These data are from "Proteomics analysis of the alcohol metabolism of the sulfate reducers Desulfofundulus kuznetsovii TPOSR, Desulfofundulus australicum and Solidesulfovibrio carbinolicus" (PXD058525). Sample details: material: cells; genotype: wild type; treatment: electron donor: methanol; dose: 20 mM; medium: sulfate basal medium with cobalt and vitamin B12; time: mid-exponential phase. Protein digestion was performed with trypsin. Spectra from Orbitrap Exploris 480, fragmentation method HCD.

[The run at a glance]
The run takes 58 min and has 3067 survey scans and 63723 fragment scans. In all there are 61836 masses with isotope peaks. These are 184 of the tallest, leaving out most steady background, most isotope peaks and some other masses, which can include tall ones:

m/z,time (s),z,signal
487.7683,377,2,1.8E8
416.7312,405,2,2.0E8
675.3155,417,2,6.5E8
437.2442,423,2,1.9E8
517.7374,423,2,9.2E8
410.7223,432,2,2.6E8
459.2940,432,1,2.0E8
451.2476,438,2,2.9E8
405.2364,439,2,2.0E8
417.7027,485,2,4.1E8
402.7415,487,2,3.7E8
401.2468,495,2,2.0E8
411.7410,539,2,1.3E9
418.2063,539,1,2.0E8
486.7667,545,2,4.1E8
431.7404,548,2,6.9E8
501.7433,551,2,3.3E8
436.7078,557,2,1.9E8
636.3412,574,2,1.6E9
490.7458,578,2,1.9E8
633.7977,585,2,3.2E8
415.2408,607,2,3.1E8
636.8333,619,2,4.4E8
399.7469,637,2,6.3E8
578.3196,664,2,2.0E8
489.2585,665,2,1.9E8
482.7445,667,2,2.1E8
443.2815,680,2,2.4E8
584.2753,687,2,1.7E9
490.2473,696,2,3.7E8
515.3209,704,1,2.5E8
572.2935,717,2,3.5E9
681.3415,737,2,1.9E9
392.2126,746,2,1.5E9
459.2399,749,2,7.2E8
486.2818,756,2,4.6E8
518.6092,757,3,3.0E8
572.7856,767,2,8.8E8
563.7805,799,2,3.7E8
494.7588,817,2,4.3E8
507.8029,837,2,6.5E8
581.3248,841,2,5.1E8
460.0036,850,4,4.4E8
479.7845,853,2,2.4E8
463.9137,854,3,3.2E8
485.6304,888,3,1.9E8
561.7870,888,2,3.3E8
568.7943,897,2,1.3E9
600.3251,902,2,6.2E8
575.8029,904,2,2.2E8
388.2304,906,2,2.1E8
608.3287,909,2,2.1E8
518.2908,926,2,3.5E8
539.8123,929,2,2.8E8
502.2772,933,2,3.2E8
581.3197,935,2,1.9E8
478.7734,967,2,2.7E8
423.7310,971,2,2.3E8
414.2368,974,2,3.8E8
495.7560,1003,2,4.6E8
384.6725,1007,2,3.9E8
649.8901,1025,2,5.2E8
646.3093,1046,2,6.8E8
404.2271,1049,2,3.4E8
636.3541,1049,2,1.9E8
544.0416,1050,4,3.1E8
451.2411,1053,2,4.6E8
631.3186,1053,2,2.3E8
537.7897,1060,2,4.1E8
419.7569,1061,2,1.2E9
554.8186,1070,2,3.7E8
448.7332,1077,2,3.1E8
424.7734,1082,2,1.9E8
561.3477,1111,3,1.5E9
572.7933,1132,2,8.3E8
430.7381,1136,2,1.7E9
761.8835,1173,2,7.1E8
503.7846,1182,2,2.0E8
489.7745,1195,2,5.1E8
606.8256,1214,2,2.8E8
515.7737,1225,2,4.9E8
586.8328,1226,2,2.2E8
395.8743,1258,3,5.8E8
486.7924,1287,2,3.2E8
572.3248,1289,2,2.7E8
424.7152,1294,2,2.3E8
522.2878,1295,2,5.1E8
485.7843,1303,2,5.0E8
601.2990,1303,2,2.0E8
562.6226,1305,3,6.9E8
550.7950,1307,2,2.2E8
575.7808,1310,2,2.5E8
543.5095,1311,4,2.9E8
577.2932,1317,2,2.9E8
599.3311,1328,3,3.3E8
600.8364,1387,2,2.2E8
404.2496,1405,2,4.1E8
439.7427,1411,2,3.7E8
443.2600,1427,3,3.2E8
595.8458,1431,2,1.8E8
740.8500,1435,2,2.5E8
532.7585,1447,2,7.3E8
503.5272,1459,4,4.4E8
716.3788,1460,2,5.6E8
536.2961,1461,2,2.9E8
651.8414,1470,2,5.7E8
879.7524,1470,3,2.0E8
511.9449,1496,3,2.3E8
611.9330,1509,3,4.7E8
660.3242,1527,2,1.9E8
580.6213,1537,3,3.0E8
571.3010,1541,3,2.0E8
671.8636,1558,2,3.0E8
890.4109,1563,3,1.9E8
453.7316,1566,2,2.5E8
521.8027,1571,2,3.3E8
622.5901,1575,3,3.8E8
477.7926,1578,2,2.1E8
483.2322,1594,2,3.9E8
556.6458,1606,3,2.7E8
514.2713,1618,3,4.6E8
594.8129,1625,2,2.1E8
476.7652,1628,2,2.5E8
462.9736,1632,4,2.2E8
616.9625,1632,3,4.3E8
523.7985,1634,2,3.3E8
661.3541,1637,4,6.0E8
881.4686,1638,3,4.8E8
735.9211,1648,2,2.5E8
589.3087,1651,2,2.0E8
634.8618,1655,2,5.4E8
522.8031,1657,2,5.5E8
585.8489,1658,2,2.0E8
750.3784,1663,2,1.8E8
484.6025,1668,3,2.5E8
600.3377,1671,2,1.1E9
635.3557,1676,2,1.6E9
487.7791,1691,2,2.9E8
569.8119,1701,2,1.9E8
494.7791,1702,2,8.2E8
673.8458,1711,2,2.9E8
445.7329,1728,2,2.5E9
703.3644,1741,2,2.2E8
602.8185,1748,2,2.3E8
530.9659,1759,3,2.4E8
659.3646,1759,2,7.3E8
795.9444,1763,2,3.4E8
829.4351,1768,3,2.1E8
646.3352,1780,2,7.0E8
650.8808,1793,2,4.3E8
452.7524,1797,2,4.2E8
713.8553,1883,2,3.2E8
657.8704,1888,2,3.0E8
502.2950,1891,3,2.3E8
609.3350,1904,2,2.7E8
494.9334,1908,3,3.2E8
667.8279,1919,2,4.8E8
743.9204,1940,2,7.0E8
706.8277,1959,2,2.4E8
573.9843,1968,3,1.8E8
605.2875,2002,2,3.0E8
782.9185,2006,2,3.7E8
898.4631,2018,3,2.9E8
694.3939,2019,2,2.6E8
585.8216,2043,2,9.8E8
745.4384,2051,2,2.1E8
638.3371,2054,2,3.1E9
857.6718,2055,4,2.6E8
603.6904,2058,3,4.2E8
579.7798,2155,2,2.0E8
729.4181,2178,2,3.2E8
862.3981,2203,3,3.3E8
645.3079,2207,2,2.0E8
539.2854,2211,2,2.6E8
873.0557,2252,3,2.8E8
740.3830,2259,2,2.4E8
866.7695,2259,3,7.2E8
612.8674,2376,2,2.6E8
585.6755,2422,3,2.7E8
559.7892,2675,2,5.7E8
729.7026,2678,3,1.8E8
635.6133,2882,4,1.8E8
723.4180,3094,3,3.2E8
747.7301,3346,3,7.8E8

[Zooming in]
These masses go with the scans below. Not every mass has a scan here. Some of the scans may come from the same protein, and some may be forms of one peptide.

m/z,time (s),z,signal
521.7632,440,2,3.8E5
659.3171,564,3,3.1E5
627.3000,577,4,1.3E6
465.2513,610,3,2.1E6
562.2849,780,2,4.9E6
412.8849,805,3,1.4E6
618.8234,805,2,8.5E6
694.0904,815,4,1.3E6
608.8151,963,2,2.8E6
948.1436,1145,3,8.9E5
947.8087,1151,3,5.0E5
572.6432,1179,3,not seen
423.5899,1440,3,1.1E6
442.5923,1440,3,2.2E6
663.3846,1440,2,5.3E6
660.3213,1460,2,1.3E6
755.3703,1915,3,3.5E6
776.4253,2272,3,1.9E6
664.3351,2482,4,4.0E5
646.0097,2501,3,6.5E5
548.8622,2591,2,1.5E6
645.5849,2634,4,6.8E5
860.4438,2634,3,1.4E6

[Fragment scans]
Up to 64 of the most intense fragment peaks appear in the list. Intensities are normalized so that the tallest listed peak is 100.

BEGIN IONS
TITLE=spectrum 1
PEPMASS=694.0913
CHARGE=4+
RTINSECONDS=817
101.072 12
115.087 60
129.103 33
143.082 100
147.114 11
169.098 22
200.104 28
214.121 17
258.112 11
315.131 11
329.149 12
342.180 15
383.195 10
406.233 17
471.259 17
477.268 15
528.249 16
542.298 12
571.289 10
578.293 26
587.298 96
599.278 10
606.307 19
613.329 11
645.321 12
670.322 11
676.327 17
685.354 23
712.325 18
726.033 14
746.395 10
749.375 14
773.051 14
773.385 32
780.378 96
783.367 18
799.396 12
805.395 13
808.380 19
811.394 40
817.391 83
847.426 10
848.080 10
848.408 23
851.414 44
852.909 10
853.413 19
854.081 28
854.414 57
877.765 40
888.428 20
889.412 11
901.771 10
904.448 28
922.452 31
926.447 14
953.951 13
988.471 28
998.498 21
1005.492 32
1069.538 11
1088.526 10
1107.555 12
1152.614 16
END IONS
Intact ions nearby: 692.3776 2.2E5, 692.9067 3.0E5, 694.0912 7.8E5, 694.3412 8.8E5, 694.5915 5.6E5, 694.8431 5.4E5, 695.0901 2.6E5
Peaks accounted for: {"147.11": "y1", "406.23": "y4", "477.27": "y5", "606.31": "y6", "780.38": "y8", "851.41": "y9", "922.45": "y10", "817.39": "y17++", "852.91": "y18++", "888.43": "y19++", "988.47": "y21++", "749.38": "y24+++", "773.05": "y25+++", "811.39": "y26+++", "854.08": "y27+++", "877.77": "y28+++", "143.08": "b2", "214.12": "b3", "342.18": "b4", "528.25": "b6", "599.28": "b7", "670.32": "b8", "998.50": "b11", "1069.54": "b12", "926.45": "b20++", "129.10": "y1-H2O", "676.33": "y7-NH3", "904.45": "y10-H2O", "808.38": "y17-H2O++", "853.41": "b19-H2O++", "115.09": "a2", "571.29": "a7", "169.10": "int. AP", "200.10": "int. AQ", "258.11": "int. DAA", "315.13": "int. AQD", "329.15": "int. DAAA", "101.07": "imm. Q", "773.39": "y25+++ 13C", "854.41": "y27+++ 13C"}
Possible peptides:
#1 AAAQDAAAKAEAAPAKDDGQAASSEAASTK (firm)
Source protein: Flagellar motor protein MotB (C3Y92_18485, A0A4P6HPA4, Solidesulfovibrio carbinolicus)

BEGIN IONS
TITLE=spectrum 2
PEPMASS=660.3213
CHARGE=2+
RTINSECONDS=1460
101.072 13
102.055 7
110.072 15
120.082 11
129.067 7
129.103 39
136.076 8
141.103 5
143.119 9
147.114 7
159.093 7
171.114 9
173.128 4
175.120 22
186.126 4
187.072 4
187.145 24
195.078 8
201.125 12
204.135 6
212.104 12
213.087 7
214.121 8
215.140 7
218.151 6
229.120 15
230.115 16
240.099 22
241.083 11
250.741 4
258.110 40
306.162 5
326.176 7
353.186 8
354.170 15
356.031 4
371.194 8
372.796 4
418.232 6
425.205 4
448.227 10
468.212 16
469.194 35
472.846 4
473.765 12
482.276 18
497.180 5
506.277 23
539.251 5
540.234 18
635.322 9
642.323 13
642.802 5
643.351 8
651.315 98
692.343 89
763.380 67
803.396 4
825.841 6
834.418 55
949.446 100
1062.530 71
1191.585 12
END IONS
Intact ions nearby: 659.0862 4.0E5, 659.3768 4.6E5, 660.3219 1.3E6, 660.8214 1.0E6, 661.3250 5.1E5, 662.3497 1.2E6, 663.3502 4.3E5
Peaks accounted for: {"175.12": "y1", "306.16": "y2", "506.28": "y4", "635.32": "y5", "692.34": "y6", "763.38": "y7", "834.42": "y8", "949.45": "y9", "1062.53": "y10", "258.11": "b2", "371.19": "b3", "240.10": "b2-H2O", "241.08": "b2-NH3", "353.19": "b3-H2O", "354.17": "b3-NH3", "468.21": "b4-H2O", "469.19": "b4-NH3", "539.25": "b5-H2O", "540.23": "b5-NH3", "101.07": "a1", "230.12": "a2", "651.32": "precursor-H2O++", "129.07": "int. AG", "173.13": "int. SL-CO", "187.07": "int. DA", "201.13": "int. SL", "229.12": "int. ID", "102.06": "imm. E"}
Possible peptides:
#1 QEIDAAGESLMR (firm)
Source protein: Uncharacterized protein (C3Y92_19915, A0A4P6HPY7, Solidesulfovibrio carbinolicus)

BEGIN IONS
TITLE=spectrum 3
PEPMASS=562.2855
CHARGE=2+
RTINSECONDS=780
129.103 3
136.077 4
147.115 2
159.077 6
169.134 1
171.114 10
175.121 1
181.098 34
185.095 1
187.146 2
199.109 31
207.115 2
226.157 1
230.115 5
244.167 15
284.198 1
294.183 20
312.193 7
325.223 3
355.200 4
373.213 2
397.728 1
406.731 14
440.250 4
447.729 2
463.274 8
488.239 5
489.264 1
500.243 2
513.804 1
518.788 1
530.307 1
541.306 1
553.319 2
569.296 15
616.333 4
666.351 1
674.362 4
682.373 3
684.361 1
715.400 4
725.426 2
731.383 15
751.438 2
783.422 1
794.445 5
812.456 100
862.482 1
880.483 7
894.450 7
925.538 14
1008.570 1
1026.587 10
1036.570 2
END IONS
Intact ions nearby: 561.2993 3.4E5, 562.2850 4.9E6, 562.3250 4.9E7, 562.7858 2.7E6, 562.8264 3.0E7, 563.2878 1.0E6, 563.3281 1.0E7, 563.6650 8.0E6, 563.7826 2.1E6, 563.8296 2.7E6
Peaks accounted for: {"175.12": "y1", "530.31": "y4", "674.36": "y6", "731.38": "y7", "894.45": "y8", "447.73": "y8++", "159.08": "b2", "230.12": "b3", "136.08": "imm. Y"}
Possible peptides:
#1 TGAYGGSLQNR (good)
Source protein: NADH:flavin oxidoreductase (C3Y92_04600, A0A4P6HKY1, Solidesulfovibrio carbinolicus)
Looks chimeric with: PTIPVKDEPK (2+, m/z 562.33): y1 147.12, b2 199.11, y2 244.17, b3 312.19, y3 373.21, y4 488.24, y5 616.33, y6 715.40, b7 751.44, y7 812.46, b8 880.48, y8 925.54, y9 1026.59

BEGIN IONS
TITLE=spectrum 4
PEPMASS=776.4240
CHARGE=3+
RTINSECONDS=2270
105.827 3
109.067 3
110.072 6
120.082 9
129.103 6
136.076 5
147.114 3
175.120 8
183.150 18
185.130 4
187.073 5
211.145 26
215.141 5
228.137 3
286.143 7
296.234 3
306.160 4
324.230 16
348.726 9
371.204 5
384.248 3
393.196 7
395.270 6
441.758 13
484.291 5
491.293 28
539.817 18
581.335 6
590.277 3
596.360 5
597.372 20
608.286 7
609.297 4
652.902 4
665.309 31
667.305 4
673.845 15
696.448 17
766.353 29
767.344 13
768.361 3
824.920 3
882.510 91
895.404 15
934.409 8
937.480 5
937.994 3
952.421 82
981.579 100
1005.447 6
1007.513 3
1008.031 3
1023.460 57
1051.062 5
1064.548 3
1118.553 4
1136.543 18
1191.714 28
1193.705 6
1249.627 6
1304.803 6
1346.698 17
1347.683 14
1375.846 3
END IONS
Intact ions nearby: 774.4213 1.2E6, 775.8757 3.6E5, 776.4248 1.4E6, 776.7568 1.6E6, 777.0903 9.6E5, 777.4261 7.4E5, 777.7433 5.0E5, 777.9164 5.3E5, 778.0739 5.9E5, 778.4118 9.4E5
Peaks accounted for: {"175.12": "y1", "306.16": "y2", "393.20": "y3", "608.29": "y5", "665.31": "y6", "766.35": "y7", "895.40": "y8", "952.42": "y9", "1023.46": "y10", "1136.54": "y11", "1249.63": "y12", "673.85": "y13++", "371.20": "b3", "484.29": "b4", "597.37": "b5", "696.45": "b6", "348.73": "b6++", "384.25": "b7++", "882.51": "b8", "441.76": "b8++", "981.58": "b9", "491.29": "b9++", "539.82": "b10++", "1191.71": "b11", "596.36": "b11++", "1304.80": "b12", "652.90": "b12++", "1375.85": "b13", "590.28": "y5-H2O", "934.41": "y9-H2O", "1005.45": "y10-H2O", "120.08": "b2-NH3++", "183.15": "int. PL-CO", "185.13": "int. LA", "187.07": "int. AD", "211.15": "int. PL", "286.14": "int. VAD", "324.23": "int. PLL", "395.27": "int. PLLA", "581.34": "int. PLLAGE"}
Possible peptides:
#1 RVDIIVADVPLLAGETGSQSMR (firm)
Source protein: Flagellar motor protein MotB (C3Y92_18485, A0A4P6HPA4, Solidesulfovibrio carbinolicus)

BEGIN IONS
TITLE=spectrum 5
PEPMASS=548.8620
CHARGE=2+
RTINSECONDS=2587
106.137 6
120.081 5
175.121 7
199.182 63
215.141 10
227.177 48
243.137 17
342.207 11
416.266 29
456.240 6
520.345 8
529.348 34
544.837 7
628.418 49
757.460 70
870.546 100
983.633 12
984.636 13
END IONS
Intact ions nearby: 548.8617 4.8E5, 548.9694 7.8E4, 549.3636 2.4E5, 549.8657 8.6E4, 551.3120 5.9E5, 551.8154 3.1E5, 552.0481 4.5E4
Peaks accounted for: {"175.12": "y1", "416.27": "y4", "529.35": "y5", "628.42": "y6", "757.46": "y7", "870.55": "y8", "983.63": "y9", "227.18": "b2", "199.18": "a2", "215.14": "int. LE-CO", "243.14": "int. LE", "342.21": "int. LEV", "984.64": "y9 13C"}
Possible peptides:
#1 LLLEVLGAIR (firm)
Source protein: NADH:flavin oxidoreductase (C3Y92_04600, A0A4P6HKY1, Solidesulfovibrio carbinolicus)

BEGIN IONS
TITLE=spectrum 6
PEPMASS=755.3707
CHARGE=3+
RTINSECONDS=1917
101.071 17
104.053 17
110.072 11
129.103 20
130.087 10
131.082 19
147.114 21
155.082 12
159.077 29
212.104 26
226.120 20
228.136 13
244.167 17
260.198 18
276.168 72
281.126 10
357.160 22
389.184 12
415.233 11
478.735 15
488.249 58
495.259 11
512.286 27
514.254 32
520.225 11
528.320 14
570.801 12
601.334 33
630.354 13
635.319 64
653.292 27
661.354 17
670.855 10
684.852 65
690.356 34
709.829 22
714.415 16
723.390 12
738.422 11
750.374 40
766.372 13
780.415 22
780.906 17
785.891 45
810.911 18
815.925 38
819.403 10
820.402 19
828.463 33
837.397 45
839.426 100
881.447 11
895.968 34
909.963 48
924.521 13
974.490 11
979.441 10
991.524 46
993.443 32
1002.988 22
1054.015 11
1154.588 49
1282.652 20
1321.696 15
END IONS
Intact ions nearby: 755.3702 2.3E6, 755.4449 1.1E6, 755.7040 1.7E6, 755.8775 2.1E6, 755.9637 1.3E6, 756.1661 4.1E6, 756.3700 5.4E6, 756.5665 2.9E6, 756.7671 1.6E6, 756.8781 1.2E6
Peaks accounted for: {"147.11": "y1", "260.20": "y2", "630.35": "y12++", "723.39": "y14++", "780.42": "y15++", "815.93": "y16++", "881.45": "y17++", "909.96": "y18++", "974.49": "y19++", "1002.99": "y20++", "159.08": "b2", "129.10": "y1-H2O", "130.09": "y1-NH3", "131.08": "a2", "104.05": "imm. M"}
Possible peptides:
#1 SATGEGMANADGSASDRLEALLK (firm)
Source protein: NADH:flavin oxidoreductase (C3Y92_04600, A0A4P6HKY1, Solidesulfovibrio carbinolicus)
Looks chimeric with: MPQYYNIIPDTR (2+, m/z 755.88): y2 276.17, b3 357.16, y4 488.25, b4 520.23, y5 601.33, y6 714.42, y7 828.46, y8 991.52, y9 1154.59, y10 1282.65

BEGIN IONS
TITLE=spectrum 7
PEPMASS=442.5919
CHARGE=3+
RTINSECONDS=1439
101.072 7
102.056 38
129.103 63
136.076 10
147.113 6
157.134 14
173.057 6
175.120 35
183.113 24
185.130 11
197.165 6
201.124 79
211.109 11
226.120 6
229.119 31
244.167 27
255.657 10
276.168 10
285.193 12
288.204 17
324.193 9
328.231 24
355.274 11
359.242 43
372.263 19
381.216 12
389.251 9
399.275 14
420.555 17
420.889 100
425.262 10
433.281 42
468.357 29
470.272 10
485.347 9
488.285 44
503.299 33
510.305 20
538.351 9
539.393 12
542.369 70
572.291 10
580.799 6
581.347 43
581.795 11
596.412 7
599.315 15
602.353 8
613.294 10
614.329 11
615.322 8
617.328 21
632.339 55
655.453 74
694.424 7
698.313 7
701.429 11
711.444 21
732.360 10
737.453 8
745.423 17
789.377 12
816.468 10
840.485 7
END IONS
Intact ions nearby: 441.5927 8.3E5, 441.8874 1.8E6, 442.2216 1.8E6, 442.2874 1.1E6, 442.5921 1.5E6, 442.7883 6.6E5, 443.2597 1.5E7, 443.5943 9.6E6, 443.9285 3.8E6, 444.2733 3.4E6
Peaks accounted for: {"175.12": "y1", "276.17": "y2", "389.25": "y3", "503.30": "y4", "632.34": "y5", "745.42": "y6", "816.47": "y7", "285.19": "b3", "510.31": "b5", "255.66": "b5++", "581.35": "b6", "694.42": "b7", "614.33": "y5-H2O", "183.11": "b4-NH3++", "101.07": "imm. Q", "102.06": "imm. E"}
Possible peptides:
#1 KGVPQALENLTR (firm)
Source protein: Flagellar motor protein MotB (C3Y92_18485, A0A4P6HPA4, Solidesulfovibrio carbinolicus)
Looks chimeric with: KLLLAGDEEALR (3+, m/z 443.26): y2 288.20, b3 355.27, y3 359.24, b4 468.36, y4 488.29, b5 539.39, b6 596.41, y5 617.33, b7 711.44, y6 732.36, y7 789.38, b8 840.49

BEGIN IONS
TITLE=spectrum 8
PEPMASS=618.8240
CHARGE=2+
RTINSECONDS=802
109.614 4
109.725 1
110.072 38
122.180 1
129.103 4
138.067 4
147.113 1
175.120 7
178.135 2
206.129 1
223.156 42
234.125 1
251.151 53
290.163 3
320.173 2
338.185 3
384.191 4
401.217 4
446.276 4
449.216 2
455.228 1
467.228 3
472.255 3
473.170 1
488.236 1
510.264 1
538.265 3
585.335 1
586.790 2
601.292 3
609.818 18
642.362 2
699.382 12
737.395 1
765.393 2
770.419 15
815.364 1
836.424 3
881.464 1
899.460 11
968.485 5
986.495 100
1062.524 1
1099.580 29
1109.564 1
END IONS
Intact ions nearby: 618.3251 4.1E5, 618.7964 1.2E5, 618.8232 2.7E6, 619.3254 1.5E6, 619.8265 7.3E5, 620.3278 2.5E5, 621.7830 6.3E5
Peaks accounted for: {"175.12": "y1", "401.22": "y3", "472.26": "y4", "585.34": "y5", "642.36": "y6", "699.38": "y7", "770.42": "y8", "899.46": "y9", "986.50": "y10", "1099.58": "y11", "251.15": "b2", "338.19": "b3", "467.23": "b4", "538.27": "b5", "765.39": "b8", "836.42": "b9", "1062.52": "b11", "384.19": "y3-NH3", "455.23": "y4-NH3", "968.49": "y10-H2O", "320.17": "b3-H2O", "449.22": "b4-H2O", "223.16": "a2", "737.40": "a8", "609.82": "precursor-H2O++", "110.07": "imm. H"}
Possible peptides:
#1 HLSEAGGLAPER (firm)
Source protein: Flagellar motor protein MotB (C3Y92_18485, A0A4P6HPA4, Solidesulfovibrio carbinolicus)

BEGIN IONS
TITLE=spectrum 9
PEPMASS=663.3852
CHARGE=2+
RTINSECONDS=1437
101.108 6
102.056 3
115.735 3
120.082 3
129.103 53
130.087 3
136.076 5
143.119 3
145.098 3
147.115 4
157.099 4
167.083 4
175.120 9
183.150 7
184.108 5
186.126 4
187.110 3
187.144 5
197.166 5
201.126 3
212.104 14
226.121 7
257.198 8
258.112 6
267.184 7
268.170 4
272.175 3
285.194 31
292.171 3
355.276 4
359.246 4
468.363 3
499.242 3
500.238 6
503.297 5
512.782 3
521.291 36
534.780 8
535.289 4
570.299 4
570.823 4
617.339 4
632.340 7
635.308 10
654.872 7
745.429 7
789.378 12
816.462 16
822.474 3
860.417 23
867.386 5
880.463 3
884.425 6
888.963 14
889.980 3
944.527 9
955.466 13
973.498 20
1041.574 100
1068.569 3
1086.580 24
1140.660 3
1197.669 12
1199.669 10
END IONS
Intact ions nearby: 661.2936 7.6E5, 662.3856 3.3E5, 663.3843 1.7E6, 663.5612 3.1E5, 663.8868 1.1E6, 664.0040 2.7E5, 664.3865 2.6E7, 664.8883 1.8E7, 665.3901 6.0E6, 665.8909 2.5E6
Same neutral mass as scan 7, at another charge and at about the same time. The peaks in common include scan 7's b3, y1, y4, y5, y6 and y7.
Peaks accounted for: {"175.12": "y1", "503.30": "y4", "632.34": "y5", "745.43": "y6", "816.46": "y7", "944.53": "y8", "1041.57": "y9", "521.29": "y9++", "570.82": "y10++", "1197.67": "y11", "186.13": "b2", "285.19": "b3", "512.78": "y9-NH3++", "267.18": "b3-H2O", "268.17": "b3-NH3", "101.11": "a1", "257.20": "a3", "654.87": "precursor-NH3++", "129.10": "int. GV-CO", "157.10": "int. GV", "226.12": "int. PQ", "102.06": "imm. E"}
Possible peptides:
#1 KGVPQALENLTR (firm)
Source protein: Flagellar motor protein MotB (C3Y92_18485, A0A4P6HPA4, Solidesulfovibrio carbinolicus)

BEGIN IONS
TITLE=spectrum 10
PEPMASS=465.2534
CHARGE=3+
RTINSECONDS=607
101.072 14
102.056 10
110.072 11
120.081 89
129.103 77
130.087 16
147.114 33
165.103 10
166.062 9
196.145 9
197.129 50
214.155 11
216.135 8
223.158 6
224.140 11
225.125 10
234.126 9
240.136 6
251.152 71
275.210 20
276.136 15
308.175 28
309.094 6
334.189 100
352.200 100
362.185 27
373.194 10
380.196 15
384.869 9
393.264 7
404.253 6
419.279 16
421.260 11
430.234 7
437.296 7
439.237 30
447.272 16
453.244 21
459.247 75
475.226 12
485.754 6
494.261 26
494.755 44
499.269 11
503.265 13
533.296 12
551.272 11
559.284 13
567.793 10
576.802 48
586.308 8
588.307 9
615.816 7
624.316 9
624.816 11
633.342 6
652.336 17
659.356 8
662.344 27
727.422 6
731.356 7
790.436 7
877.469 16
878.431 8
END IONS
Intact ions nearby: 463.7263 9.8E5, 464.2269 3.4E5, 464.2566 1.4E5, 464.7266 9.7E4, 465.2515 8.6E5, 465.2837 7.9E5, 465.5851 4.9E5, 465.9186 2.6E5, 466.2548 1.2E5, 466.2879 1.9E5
Peaks accounted for: {"147.11": "y1", "275.21": "y2", "404.25": "y3", "533.30": "y4", "662.34": "y5", "790.44": "y6", "877.47": "y7", "439.24": "y7++", "503.27": "y8++", "576.80": "y9++", "384.87": "y9+++", "633.34": "y10++", "624.32": "b10++", "129.10": "y1-H2O", "130.09": "y1-NH3", "430.23": "y7-H2O++", "494.26": "y8-H2O++", "494.76": "y8-NH3++", "567.79": "y9-H2O++", "224.14": "b2-H2O", "225.13": "b2-NH3", "499.27": "b4-H2O", "586.31": "b5-H2O", "551.27": "b9-H2O++", "101.07": "a1", "214.16": "a2", "459.25": "precursor-H2O+++", "216.14": "int. SK", "276.14": "int. FQ", "102.06": "imm. E", "120.08": "imm. F", "624.82": "b10++ 13C"}
Possible peptides:
#1 QLFQSKEEEKK (firm)
Source protein: Flagellar motor protein MotB (C3Y92_18485, A0A4P6HPA4, Solidesulfovibrio carbinolicus)

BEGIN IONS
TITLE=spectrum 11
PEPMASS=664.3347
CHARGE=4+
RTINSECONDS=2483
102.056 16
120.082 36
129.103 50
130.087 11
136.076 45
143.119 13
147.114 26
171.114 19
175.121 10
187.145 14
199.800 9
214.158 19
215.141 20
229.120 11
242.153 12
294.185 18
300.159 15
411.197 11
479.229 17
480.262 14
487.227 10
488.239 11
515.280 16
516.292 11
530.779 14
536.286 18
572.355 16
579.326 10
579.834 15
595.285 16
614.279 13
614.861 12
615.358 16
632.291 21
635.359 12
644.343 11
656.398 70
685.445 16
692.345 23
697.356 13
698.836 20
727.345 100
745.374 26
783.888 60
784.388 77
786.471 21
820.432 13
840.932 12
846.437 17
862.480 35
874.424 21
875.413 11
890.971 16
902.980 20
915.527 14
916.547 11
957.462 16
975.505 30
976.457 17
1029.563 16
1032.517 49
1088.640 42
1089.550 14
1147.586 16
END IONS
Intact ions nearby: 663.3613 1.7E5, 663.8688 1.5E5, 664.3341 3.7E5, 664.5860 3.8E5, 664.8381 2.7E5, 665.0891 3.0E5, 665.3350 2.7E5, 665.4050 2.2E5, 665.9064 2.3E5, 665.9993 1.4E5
Peaks accounted for: {"147.11": "y1", "294.19": "y2", "480.26": "y3", "595.29": "y4", "692.35": "y5", "820.43": "y6", "1032.52": "y8", "698.84": "y11++", "727.35": "y12++", "783.89": "y13++", "890.97": "y15++", "632.29": "b6", "745.37": "b7", "874.42": "b8", "488.24": "b9++", "129.10": "y1-H2O", "130.09": "y1-NH3", "614.28": "b6-H2O", "957.46": "b9-H2O", "479.23": "b9-H2O++", "102.06": "imm. E", "120.08": "imm. F", "136.08": "imm. Y", "784.39": "y13++ 13C"}
Possible peptides:
#1 SKDATELETLLGSYNPDKPDWFK (firm)
Source protein: Uncharacterized protein (C3Y92_19915, A0A4P6HPY7, Solidesulfovibrio carbinolicus)

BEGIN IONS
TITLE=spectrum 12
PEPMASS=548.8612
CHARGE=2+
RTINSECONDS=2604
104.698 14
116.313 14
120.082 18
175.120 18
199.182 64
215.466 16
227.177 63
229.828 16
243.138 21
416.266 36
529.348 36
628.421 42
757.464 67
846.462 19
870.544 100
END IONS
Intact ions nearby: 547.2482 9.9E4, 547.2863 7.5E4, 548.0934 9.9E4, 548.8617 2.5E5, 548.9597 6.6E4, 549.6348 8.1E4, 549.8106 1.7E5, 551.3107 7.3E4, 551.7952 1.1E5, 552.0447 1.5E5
The same precursor as scan 5 and at about the same time. Shared peaks include scan 5's b2, y1, y4, y5, y6, y7 and y8.
Peaks accounted for: {"175.12": "y1", "416.27": "y4", "529.35": "y5", "628.42": "y6", "757.46": "y7", "870.54": "y8", "227.18": "b2", "199.18": "a2"}
Possible peptides:
#1 LLLEVLGAIR (firm)
Source protein: NADH:flavin oxidoreductase (C3Y92_04600, A0A4P6HKY1, Solidesulfovibrio carbinolicus)

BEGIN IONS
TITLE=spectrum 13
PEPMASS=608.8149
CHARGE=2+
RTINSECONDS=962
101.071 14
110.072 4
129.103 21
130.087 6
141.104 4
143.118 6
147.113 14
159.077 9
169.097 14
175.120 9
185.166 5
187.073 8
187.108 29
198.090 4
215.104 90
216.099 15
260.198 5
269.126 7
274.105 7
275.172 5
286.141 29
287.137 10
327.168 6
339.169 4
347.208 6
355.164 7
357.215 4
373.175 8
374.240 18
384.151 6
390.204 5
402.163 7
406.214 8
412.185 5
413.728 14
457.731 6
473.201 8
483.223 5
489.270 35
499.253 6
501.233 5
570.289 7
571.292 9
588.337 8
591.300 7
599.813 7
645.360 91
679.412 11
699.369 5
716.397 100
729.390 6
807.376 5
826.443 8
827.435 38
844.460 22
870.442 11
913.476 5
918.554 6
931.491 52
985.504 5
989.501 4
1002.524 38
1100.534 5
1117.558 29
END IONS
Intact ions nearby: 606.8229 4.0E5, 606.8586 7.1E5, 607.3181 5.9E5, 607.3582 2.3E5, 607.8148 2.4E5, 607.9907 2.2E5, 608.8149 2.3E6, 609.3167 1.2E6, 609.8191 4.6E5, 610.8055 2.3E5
Peaks accounted for: {"147.11": "y1", "260.20": "y2", "374.24": "y3", "489.27": "y4", "588.34": "y5", "645.36": "y6", "716.40": "y7", "844.46": "y8", "931.49": "y9", "1002.52": "y10", "1117.56": "y11", "215.10": "b2", "286.14": "b3", "373.18": "b4", "501.23": "b5", "129.10": "y1-H2O", "130.09": "y1-NH3", "357.22": "y3-NH3", "699.37": "y7-NH3", "826.44": "y8-H2O", "827.44": "y8-NH3", "413.73": "y8-H2O++", "913.48": "y9-H2O", "457.73": "y9-NH3++", "985.50": "y10-NH3", "1100.53": "y11-NH3", "355.16": "b4-H2O", "483.22": "b5-H2O", "187.11": "a2", "599.81": "precursor-H2O++", "159.08": "int. AS", "187.07": "int. DA", "198.09": "int. SQ-H2O", "216.10": "int. SQ", "269.13": "int. ASQ-H2O", "274.11": "int. DAS", "287.14": "int. ASQ", "402.16": "int. DASQ", "101.07": "imm. Q"}
Possible peptides:
#1 VDASQAGVDNLK (firm)
Source protein: Uncharacterized protein (C3Y92_19915, A0A4P6HPY7, Solidesulfovibrio carbinolicus)

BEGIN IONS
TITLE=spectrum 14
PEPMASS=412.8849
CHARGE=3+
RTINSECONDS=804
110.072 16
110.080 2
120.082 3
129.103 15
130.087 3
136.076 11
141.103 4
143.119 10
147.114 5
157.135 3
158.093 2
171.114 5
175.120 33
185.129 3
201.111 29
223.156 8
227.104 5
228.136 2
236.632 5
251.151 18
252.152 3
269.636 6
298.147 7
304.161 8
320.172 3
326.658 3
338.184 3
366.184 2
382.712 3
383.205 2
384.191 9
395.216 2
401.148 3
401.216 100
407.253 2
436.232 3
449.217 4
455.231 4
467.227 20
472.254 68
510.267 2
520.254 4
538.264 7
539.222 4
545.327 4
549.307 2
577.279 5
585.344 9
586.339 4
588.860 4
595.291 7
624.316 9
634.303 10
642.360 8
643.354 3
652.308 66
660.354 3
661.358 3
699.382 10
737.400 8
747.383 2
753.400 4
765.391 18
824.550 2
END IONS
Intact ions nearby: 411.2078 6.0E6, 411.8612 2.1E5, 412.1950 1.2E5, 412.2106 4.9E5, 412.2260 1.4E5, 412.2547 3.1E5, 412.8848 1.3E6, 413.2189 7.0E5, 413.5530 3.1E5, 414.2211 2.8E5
Same neutral mass as scan 8, in a different charge state and at about the same time. Recurring here: scan 8's b5, b8, y1, y3, y4, y5, y6 and y7.
Peaks accounted for: {"175.12": "y1", "304.16": "y2", "401.22": "y3", "201.11": "y3++", "472.25": "y4", "236.63": "y4++", "585.34": "y5", "642.36": "y6", "699.38": "y7", "251.15": "b2", "338.18": "b3", "467.23": "b4", "538.26": "b5", "269.64": "b5++", "595.29": "b6", "298.15": "b6++", "652.31": "b7", "326.66": "b7++", "765.39": "b8", "158.09": "y1-NH3", "383.21": "y3-H2O", "384.19": "y3-NH3", "455.23": "y4-NH3", "320.17": "b3-H2O", "449.22": "b4-H2O", "520.25": "b5-H2O", "577.28": "b6-H2O", "634.30": "b7-H2O", "747.38": "b8-H2O", "223.16": "a2", "510.27": "a5", "624.32": "a7", "737.40": "a8", "143.12": "int. GL-CO", "157.14": "int. LA-CO", "171.11": "int. GL", "185.13": "int. LA", "227.10": "int. PE", "228.14": "int. GGL", "110.07": "imm. H"}
Possible peptides:
#1 HLSEAGGLAPER (firm)
Source protein: Flagellar motor protein MotB (C3Y92_18485, A0A4P6HPA4, Solidesulfovibrio carbinolicus)

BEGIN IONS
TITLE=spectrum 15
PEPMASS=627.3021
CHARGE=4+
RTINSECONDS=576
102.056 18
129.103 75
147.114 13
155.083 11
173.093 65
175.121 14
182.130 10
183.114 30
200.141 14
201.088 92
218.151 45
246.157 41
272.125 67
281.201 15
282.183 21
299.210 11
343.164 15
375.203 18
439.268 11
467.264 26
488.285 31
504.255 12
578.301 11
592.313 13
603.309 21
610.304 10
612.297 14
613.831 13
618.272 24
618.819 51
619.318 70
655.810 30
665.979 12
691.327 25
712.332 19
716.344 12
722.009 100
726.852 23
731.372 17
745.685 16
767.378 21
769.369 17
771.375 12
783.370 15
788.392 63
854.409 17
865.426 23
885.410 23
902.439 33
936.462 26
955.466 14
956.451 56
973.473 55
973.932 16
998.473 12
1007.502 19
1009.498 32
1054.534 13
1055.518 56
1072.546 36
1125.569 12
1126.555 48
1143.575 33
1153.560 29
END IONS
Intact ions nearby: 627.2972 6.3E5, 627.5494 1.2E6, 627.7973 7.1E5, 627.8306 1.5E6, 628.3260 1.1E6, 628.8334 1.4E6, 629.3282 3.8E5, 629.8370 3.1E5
Peaks accounted for: {"147.11": "y1", "218.15": "y2", "865.43": "y8", "936.46": "y9", "1007.50": "y10", "504.26": "y10++", "612.30": "y12++", "655.81": "y13++", "691.33": "y14++", "726.85": "y15++", "998.47": "y20++", "665.98": "y20+++", "722.01": "y22+++", "745.69": "y23+++", "1153.56": "y24++", "769.37": "y24+++", "201.09": "b2", "272.13": "b3", "343.16": "b4", "129.10": "y1-H2O", "200.14": "y2-H2O", "173.09": "a2", "102.06": "imm. E"}
Possible peptides:
#1 AEAAPAKDDGQAASSEAASTKSEDAK (good)
Source protein: Flagellar motor protein MotB (C3Y92_18485, A0A4P6HPA4, Solidesulfovibrio carbinolicus)

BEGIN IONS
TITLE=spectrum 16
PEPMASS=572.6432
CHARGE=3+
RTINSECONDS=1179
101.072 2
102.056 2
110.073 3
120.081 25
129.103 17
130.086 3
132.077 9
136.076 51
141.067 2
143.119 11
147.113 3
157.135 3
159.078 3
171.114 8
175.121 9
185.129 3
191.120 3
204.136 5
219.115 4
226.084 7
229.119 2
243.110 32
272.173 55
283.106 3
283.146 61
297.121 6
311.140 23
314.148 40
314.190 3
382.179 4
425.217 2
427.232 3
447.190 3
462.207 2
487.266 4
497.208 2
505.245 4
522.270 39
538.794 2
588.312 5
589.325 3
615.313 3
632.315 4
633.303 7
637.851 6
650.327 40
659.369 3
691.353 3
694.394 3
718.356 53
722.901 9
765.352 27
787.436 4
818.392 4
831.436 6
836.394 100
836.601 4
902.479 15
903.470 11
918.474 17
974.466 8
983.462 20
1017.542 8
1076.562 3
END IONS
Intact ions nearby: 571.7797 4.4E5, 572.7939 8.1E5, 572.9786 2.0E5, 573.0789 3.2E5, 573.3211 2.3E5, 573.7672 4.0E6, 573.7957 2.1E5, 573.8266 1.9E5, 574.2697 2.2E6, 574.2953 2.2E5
Peaks accounted for: {"175.12": "y1", "694.39": "y5", "902.48": "y7", "1076.56": "y9", "588.31": "y10++", "637.85": "y11++", "722.90": "y13++", "311.14": "b4-H2O", "102.06": "imm. E", "110.07": "imm. H", "136.08": "imm. Y"}
Possible peptides:
#1 GDVGLVVSSHAYVEKR (good)
Source protein: NADH:flavin oxidoreductase (C3Y92_04600, A0A4P6HKY1, Solidesulfovibrio carbinolicus)
Looks chimeric with: NQAIPAYDPR (2+, m/z 572.79): b2 243.11, y2 272.17, b3 314.15, b4 427.23, y6 718.36, y7 831.44

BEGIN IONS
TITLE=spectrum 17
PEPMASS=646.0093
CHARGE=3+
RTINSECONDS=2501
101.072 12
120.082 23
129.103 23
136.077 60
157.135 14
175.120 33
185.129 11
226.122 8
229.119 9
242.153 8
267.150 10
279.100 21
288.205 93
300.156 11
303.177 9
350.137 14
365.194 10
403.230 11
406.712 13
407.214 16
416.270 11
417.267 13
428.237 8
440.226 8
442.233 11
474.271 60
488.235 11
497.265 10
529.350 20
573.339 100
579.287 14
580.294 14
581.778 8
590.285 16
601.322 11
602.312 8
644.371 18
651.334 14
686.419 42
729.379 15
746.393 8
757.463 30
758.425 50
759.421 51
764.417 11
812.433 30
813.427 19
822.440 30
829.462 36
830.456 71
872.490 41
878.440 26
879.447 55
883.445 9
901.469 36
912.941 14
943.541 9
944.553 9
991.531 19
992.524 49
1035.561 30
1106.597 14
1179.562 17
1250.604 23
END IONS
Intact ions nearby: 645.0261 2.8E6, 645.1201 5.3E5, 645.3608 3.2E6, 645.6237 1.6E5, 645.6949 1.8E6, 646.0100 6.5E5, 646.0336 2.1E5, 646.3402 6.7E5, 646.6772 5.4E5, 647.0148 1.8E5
Peaks accounted for: {"175.12": "y1", "288.21": "y2", "403.23": "y3", "474.27": "y4", "573.34": "y5", "686.42": "y6", "757.46": "y7", "872.49": "y8", "1035.56": "y9", "1106.60": "y10", "488.24": "b4", "601.32": "b5", "729.38": "b6", "365.19": "b6++", "901.47": "b8", "1179.56": "b10", "590.29": "b10++", "1250.60": "b11", "428.24": "y8-NH3++", "406.71": "b7-H2O++", "442.23": "b8-H2O++", "581.78": "b10-NH3++", "157.14": "int. AL-CO", "185.13": "int. AL", "229.12": "int. DL", "242.15": "int. LQ", "279.10": "int. YD", "300.16": "int. DAL", "350.14": "int. AYD", "101.07": "imm. Q", "136.08": "imm. Y"}
Possible peptides:
#1 KTEELQTAYDALVADLR (firm)
Source protein: Flagellar motor protein MotB (C3Y92_18485, A0A4P6HPA4, Solidesulfovibrio carbinolicus)
Looks chimeric with: AAAEHVALDLLANDLLQR (3+, m/z 645.02): y2 303.18, y4 529.35, y6 758.43, y7 829.46, b9 878.44, b10 991.53

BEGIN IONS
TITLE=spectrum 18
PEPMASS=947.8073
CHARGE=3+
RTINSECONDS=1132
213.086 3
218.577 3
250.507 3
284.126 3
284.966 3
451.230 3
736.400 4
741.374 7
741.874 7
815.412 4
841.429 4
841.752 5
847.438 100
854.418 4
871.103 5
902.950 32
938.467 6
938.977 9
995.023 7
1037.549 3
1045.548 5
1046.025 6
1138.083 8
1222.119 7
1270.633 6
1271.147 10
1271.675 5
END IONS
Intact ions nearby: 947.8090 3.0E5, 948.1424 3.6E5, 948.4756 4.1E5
Peaks accounted for: {"741.37": "y14++", "854.42": "y16++", "902.95": "y17++", "938.47": "y18++", "995.02": "y19++", "1045.55": "y20++", "1138.08": "y22++", "1222.12": "y24++", "1270.63": "y25++", "847.44": "y25+++", "213.09": "b2-H2O", "284.13": "b3-H2O", "451.23": "int. PPAGQ", "741.87": "y14++ 13C"}
Possible peptides:
#1 ETAPPAGQTLAPPEPADRTPASPQDQAK (good)
Source protein: Flagellar motor protein MotB (C3Y92_18485, A0A4P6HPA4, Solidesulfovibrio carbinolicus)

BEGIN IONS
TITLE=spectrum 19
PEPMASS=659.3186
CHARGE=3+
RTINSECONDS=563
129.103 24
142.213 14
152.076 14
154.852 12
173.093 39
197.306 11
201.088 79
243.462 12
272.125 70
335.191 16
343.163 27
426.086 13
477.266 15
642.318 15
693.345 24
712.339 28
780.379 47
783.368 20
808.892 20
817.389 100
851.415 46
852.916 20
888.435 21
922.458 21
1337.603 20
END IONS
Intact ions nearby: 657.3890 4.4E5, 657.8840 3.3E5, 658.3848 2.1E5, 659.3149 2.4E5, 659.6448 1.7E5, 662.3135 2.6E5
Against scan 15, this peptide measures about 530.25 Da lighter. The peaks in common include scan 15's b2, b3 and b4. Moved by the same mass, divided by the ion's charge: that scan's y10 to 477.27 (y5 here), y24++ to 888.44 (y19++ here).
Peaks accounted for: {"335.19": "y3", "477.27": "y5", "693.35": "y7", "780.38": "y8", "851.42": "y9", "922.46": "y10", "1337.60": "y14", "817.39": "y17++", "852.92": "y18++", "888.44": "y19++", "201.09": "b2", "272.13": "b3", "343.16": "b4", "129.10": "y1-H2O", "808.89": "y17-NH3++", "173.09": "a2"}
Possible peptides:
#1 AEAAPAKDDGQAASSEAASTK (firm)
Source protein: Flagellar motor protein MotB (C3Y92_18485, A0A4P6HPA4, Solidesulfovibrio carbinolicus)

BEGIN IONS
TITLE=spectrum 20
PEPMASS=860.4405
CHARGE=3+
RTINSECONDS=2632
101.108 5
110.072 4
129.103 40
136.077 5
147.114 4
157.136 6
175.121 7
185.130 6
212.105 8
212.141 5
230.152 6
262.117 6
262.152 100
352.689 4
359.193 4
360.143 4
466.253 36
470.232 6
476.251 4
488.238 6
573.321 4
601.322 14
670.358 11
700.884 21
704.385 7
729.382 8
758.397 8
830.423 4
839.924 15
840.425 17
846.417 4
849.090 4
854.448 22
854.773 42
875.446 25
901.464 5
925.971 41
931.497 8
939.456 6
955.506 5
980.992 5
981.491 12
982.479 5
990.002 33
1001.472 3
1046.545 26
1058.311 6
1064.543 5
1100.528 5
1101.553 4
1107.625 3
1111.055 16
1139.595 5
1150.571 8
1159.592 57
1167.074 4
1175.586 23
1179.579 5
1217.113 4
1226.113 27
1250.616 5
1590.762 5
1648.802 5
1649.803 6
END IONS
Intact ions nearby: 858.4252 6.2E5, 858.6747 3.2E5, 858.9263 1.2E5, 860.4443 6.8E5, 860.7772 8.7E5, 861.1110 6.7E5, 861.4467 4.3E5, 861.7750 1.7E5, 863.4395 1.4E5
Compared with scan 17, the neutral mass is about 643.29 Da heavier. Recurring here: that scan's b4, b5, b6, b8, b11 and y1. Moved by the same mass: that scan's y2 to 931.50 (y8 here).
Peaks accounted for: {"175.12": "y1", "262.15": "y2", "476.25": "y4", "931.50": "y8", "466.25": "y8++", "700.88": "y13++", "758.40": "y14++", "839.92": "y15++", "875.45": "y16++", "925.97": "y17++", "990.00": "y18++", "1046.55": "y19++", "1111.06": "y20++", "1175.59": "y21++", "1226.11": "y22++", "230.15": "b2", "359.19": "b3", "488.24": "b4", "601.32": "b5", "729.38": "b6", "830.42": "b7", "901.46": "b8", "1064.54": "b9", "1250.62": "b11", "1648.80": "b15", "1159.59": "b21++", "1100.53": "y10-NH3", "980.99": "y18-H2O++", "981.49": "y18-NH3++", "1167.07": "y21-NH3++", "1217.11": "y22-H2O++", "212.14": "b2-H2O", "470.23": "b4-H2O", "1150.57": "b21-H2O++", "101.11": "a1", "854.45": "precursor-H2O+++", "854.77": "precursor-NH3+++", "157.14": "int. AL-CO", "185.13": "int. AL", "360.14": "int. TEE", "136.08": "imm. Y", "840.43": "y15++ 13C", "1649.80": "b15 13C"}
Possible peptides:
#1 KTEELQTAYDALVADLRGEVDSR (firm)
Source protein: Flagellar motor protein MotB (C3Y92_18485, A0A4P6HPA4, Solidesulfovibrio carbinolicus)

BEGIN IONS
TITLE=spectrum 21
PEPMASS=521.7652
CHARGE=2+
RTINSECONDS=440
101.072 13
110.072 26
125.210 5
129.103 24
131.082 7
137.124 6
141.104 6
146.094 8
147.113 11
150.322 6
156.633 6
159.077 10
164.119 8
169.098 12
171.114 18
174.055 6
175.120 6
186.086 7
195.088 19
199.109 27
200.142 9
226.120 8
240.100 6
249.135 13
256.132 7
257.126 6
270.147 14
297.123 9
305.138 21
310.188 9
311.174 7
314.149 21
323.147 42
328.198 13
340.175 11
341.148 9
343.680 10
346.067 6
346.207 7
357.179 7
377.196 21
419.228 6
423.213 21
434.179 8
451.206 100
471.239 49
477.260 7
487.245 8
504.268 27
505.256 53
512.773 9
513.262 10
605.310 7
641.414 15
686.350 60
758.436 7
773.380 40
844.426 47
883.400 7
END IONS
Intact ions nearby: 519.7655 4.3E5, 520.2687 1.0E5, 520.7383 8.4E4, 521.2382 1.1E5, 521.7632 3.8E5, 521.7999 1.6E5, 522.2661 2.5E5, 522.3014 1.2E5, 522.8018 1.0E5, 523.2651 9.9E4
Peaks accounted for: {"147.11": "y1", "346.21": "y3", "686.35": "y6", "343.68": "y6++", "773.38": "y7", "844.43": "y8", "471.24": "y9++", "199.11": "b2", "270.15": "b3", "357.18": "b4", "129.10": "y1-H2O", "200.14": "y2-H2O", "328.20": "y3-H2O", "171.11": "a2", "256.13": "int. PAS", "341.15": "int. PQD", "101.07": "imm. Q"}
Possible peptides:
#1 TPASPQDQAK (firm)
Source protein: Flagellar motor protein MotB (C3Y92_18485, A0A4P6HPA4, Solidesulfovibrio carbinolicus)

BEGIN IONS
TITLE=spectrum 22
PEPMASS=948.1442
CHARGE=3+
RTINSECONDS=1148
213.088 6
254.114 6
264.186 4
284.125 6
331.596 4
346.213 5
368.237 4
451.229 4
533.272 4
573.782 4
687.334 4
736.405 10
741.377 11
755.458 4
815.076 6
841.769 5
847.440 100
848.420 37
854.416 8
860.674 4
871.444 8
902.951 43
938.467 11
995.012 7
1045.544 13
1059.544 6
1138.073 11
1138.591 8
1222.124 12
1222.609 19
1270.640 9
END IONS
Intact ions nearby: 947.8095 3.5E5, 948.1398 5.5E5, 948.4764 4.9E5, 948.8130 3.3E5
Peaks accounted for: {"346.21": "y3", "741.38": "y14++", "854.42": "y16++", "902.95": "y17++", "938.47": "y18++", "995.01": "y19++", "1045.54": "y20++", "1138.07": "y22++", "1222.12": "y24++", "1270.64": "y25++", "847.44": "y25+++", "213.09": "b2-H2O", "284.13": "b3-H2O"}
Possible peptides:
#1 ETAPPAGQTLAPPEPADRTPASPQDQAK at M+1 (good)
Source protein: Flagellar motor protein MotB (C3Y92_18485, A0A4P6HPA4, Solidesulfovibrio carbinolicus)

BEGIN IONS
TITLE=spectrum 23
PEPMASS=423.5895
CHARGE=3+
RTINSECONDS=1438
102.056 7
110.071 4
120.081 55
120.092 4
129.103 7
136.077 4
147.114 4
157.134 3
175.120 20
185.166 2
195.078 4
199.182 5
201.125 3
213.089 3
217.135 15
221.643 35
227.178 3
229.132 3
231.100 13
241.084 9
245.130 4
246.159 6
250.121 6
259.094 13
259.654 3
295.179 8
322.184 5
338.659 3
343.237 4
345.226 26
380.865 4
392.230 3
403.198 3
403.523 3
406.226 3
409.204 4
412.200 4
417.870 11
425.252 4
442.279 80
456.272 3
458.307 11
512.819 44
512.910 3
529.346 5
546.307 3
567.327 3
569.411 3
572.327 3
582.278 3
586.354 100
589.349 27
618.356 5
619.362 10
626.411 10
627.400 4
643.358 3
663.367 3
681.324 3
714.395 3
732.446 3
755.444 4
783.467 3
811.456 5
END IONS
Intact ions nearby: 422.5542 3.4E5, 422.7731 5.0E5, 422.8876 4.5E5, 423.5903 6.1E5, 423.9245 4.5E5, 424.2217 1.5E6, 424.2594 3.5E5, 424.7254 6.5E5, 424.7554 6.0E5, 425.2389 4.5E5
Peaks accounted for: {"175.12": "y1", "246.16": "y2", "345.23": "y3", "458.31": "y4", "529.35": "y5", "626.41": "y6", "755.44": "y7", "456.27": "y8++", "512.82": "y9++", "586.35": "y10++", "245.13": "b2", "643.36": "b5", "322.18": "b5++", "811.46": "b7", "406.23": "b7++", "229.13": "y2-NH3", "217.14": "a2", "546.31": "int. FIRE", "102.06": "imm. E", "120.08": "imm. F"}
Possible peptides:
#1 PFIREPALVAR (firm)
Source protein: NADH:flavin oxidoreductase (C3Y92_04600, A0A4P6HKY1, Solidesulfovibrio carbinolicus)

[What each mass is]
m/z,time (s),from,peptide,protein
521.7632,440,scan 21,TPASPQDQAK,Flagellar motor protein MotB (A0A4P6HPA4)
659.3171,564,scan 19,AEAAPAKDDGQAASSEAASTK,Flagellar motor protein MotB (A0A4P6HPA4)
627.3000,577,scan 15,AEAAPAKDDGQAASSEAASTKSEDAK,Flagellar motor protein MotB (A0A4P6HPA4)
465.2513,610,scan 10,QLFQSKEEEKK,Flagellar motor protein MotB (A0A4P6HPA4)
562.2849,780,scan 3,TGAYGGSLQNR,NADH:flavin oxidoreductase (A0A4P6HKY1)
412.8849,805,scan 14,HLSEAGGLAPER,Flagellar motor protein MotB (A0A4P6HPA4)
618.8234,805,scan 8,HLSEAGGLAPER,Flagellar motor protein MotB (A0A4P6HPA4)
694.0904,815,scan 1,AAAQDAAAKAEAAPAKDDGQAASSEAASTK,Flagellar motor protein MotB (A0A4P6HPA4)
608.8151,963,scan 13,VDASQAGVDNLK,Uncharacterized protein (A0A4P6HPY7)
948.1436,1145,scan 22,ETAPPAGQTLAPPEPADRTPASPQDQAK at M+1,Flagellar motor protein MotB (A0A4P6HPA4)
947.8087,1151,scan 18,ETAPPAGQTLAPPEPADRTPASPQDQAK,Flagellar motor protein MotB (A0A4P6HPA4)
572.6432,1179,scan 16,GDVGLVVSSHAYVEKR,NADH:flavin oxidoreductase (A0A4P6HKY1)
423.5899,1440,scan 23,PFIREPALVAR,NADH:flavin oxidoreductase (A0A4P6HKY1)
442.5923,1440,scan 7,KGVPQALENLTR,Flagellar motor protein MotB (A0A4P6HPA4)
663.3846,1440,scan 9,KGVPQALENLTR,Flagellar motor protein MotB (A0A4P6HPA4)
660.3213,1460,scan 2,QEIDAAGESLMR,Uncharacterized protein (A0A4P6HPY7)
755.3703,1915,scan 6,SATGEGMANADGSASDRLEALLK,NADH:flavin oxidoreductase (A0A4P6HKY1)
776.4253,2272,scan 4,RVDIIVADVPLLAGETGSQSMR,Flagellar motor protein MotB (A0A4P6HPA4)
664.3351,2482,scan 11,SKDATELETLLGSYNPDKPDWFK,Uncharacterized protein (A0A4P6HPY7)
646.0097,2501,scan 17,KTEELQTAYDALVADLR,Flagellar motor protein MotB (A0A4P6HPA4)
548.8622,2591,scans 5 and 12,LLLEVLGAIR,NADH:flavin oxidoreductase (A0A4P6HKY1)
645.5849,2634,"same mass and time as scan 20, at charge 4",KTEELQTAYDALVADLRGEVDSR,Flagellar motor protein MotB (A0A4P6HPA4)
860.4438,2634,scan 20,KTEELQTAYDALVADLRGEVDSR,Flagellar motor protein MotB (A0A4P6HPA4)

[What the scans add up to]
- Scans 1, 4, 7, 8, 9, 10, 14, 15, 17, 18, 19, 20, 21 and 22: 11 peptides of Flagellar motor protein MotB (C3Y92_18485, A0A4P6HPA4, Solidesulfovibrio carbinolicus). These scans cover residues 32-54, 65-87, 171-182, 208-229 and 294-356 of its 401 residues.
- Scans 2, 11 and 13: 3 peptides of Uncharacterized protein (C3Y92_19915, A0A4P6HPY7, Solidesulfovibrio carbinolicus). These scans cover residues 68-79, 89-111 and 141-152 of its 250 residues.
- Scans 3, 5, 6, 12, 16 and 23: 5 peptides of NADH:flavin oxidoreductase (C3Y92_04600, A0A4P6HKY1, Solidesulfovibrio carbinolicus). These scans cover residues 21-43, 48-63, 180-190, 193-202 and 319-329 of its 369 residues.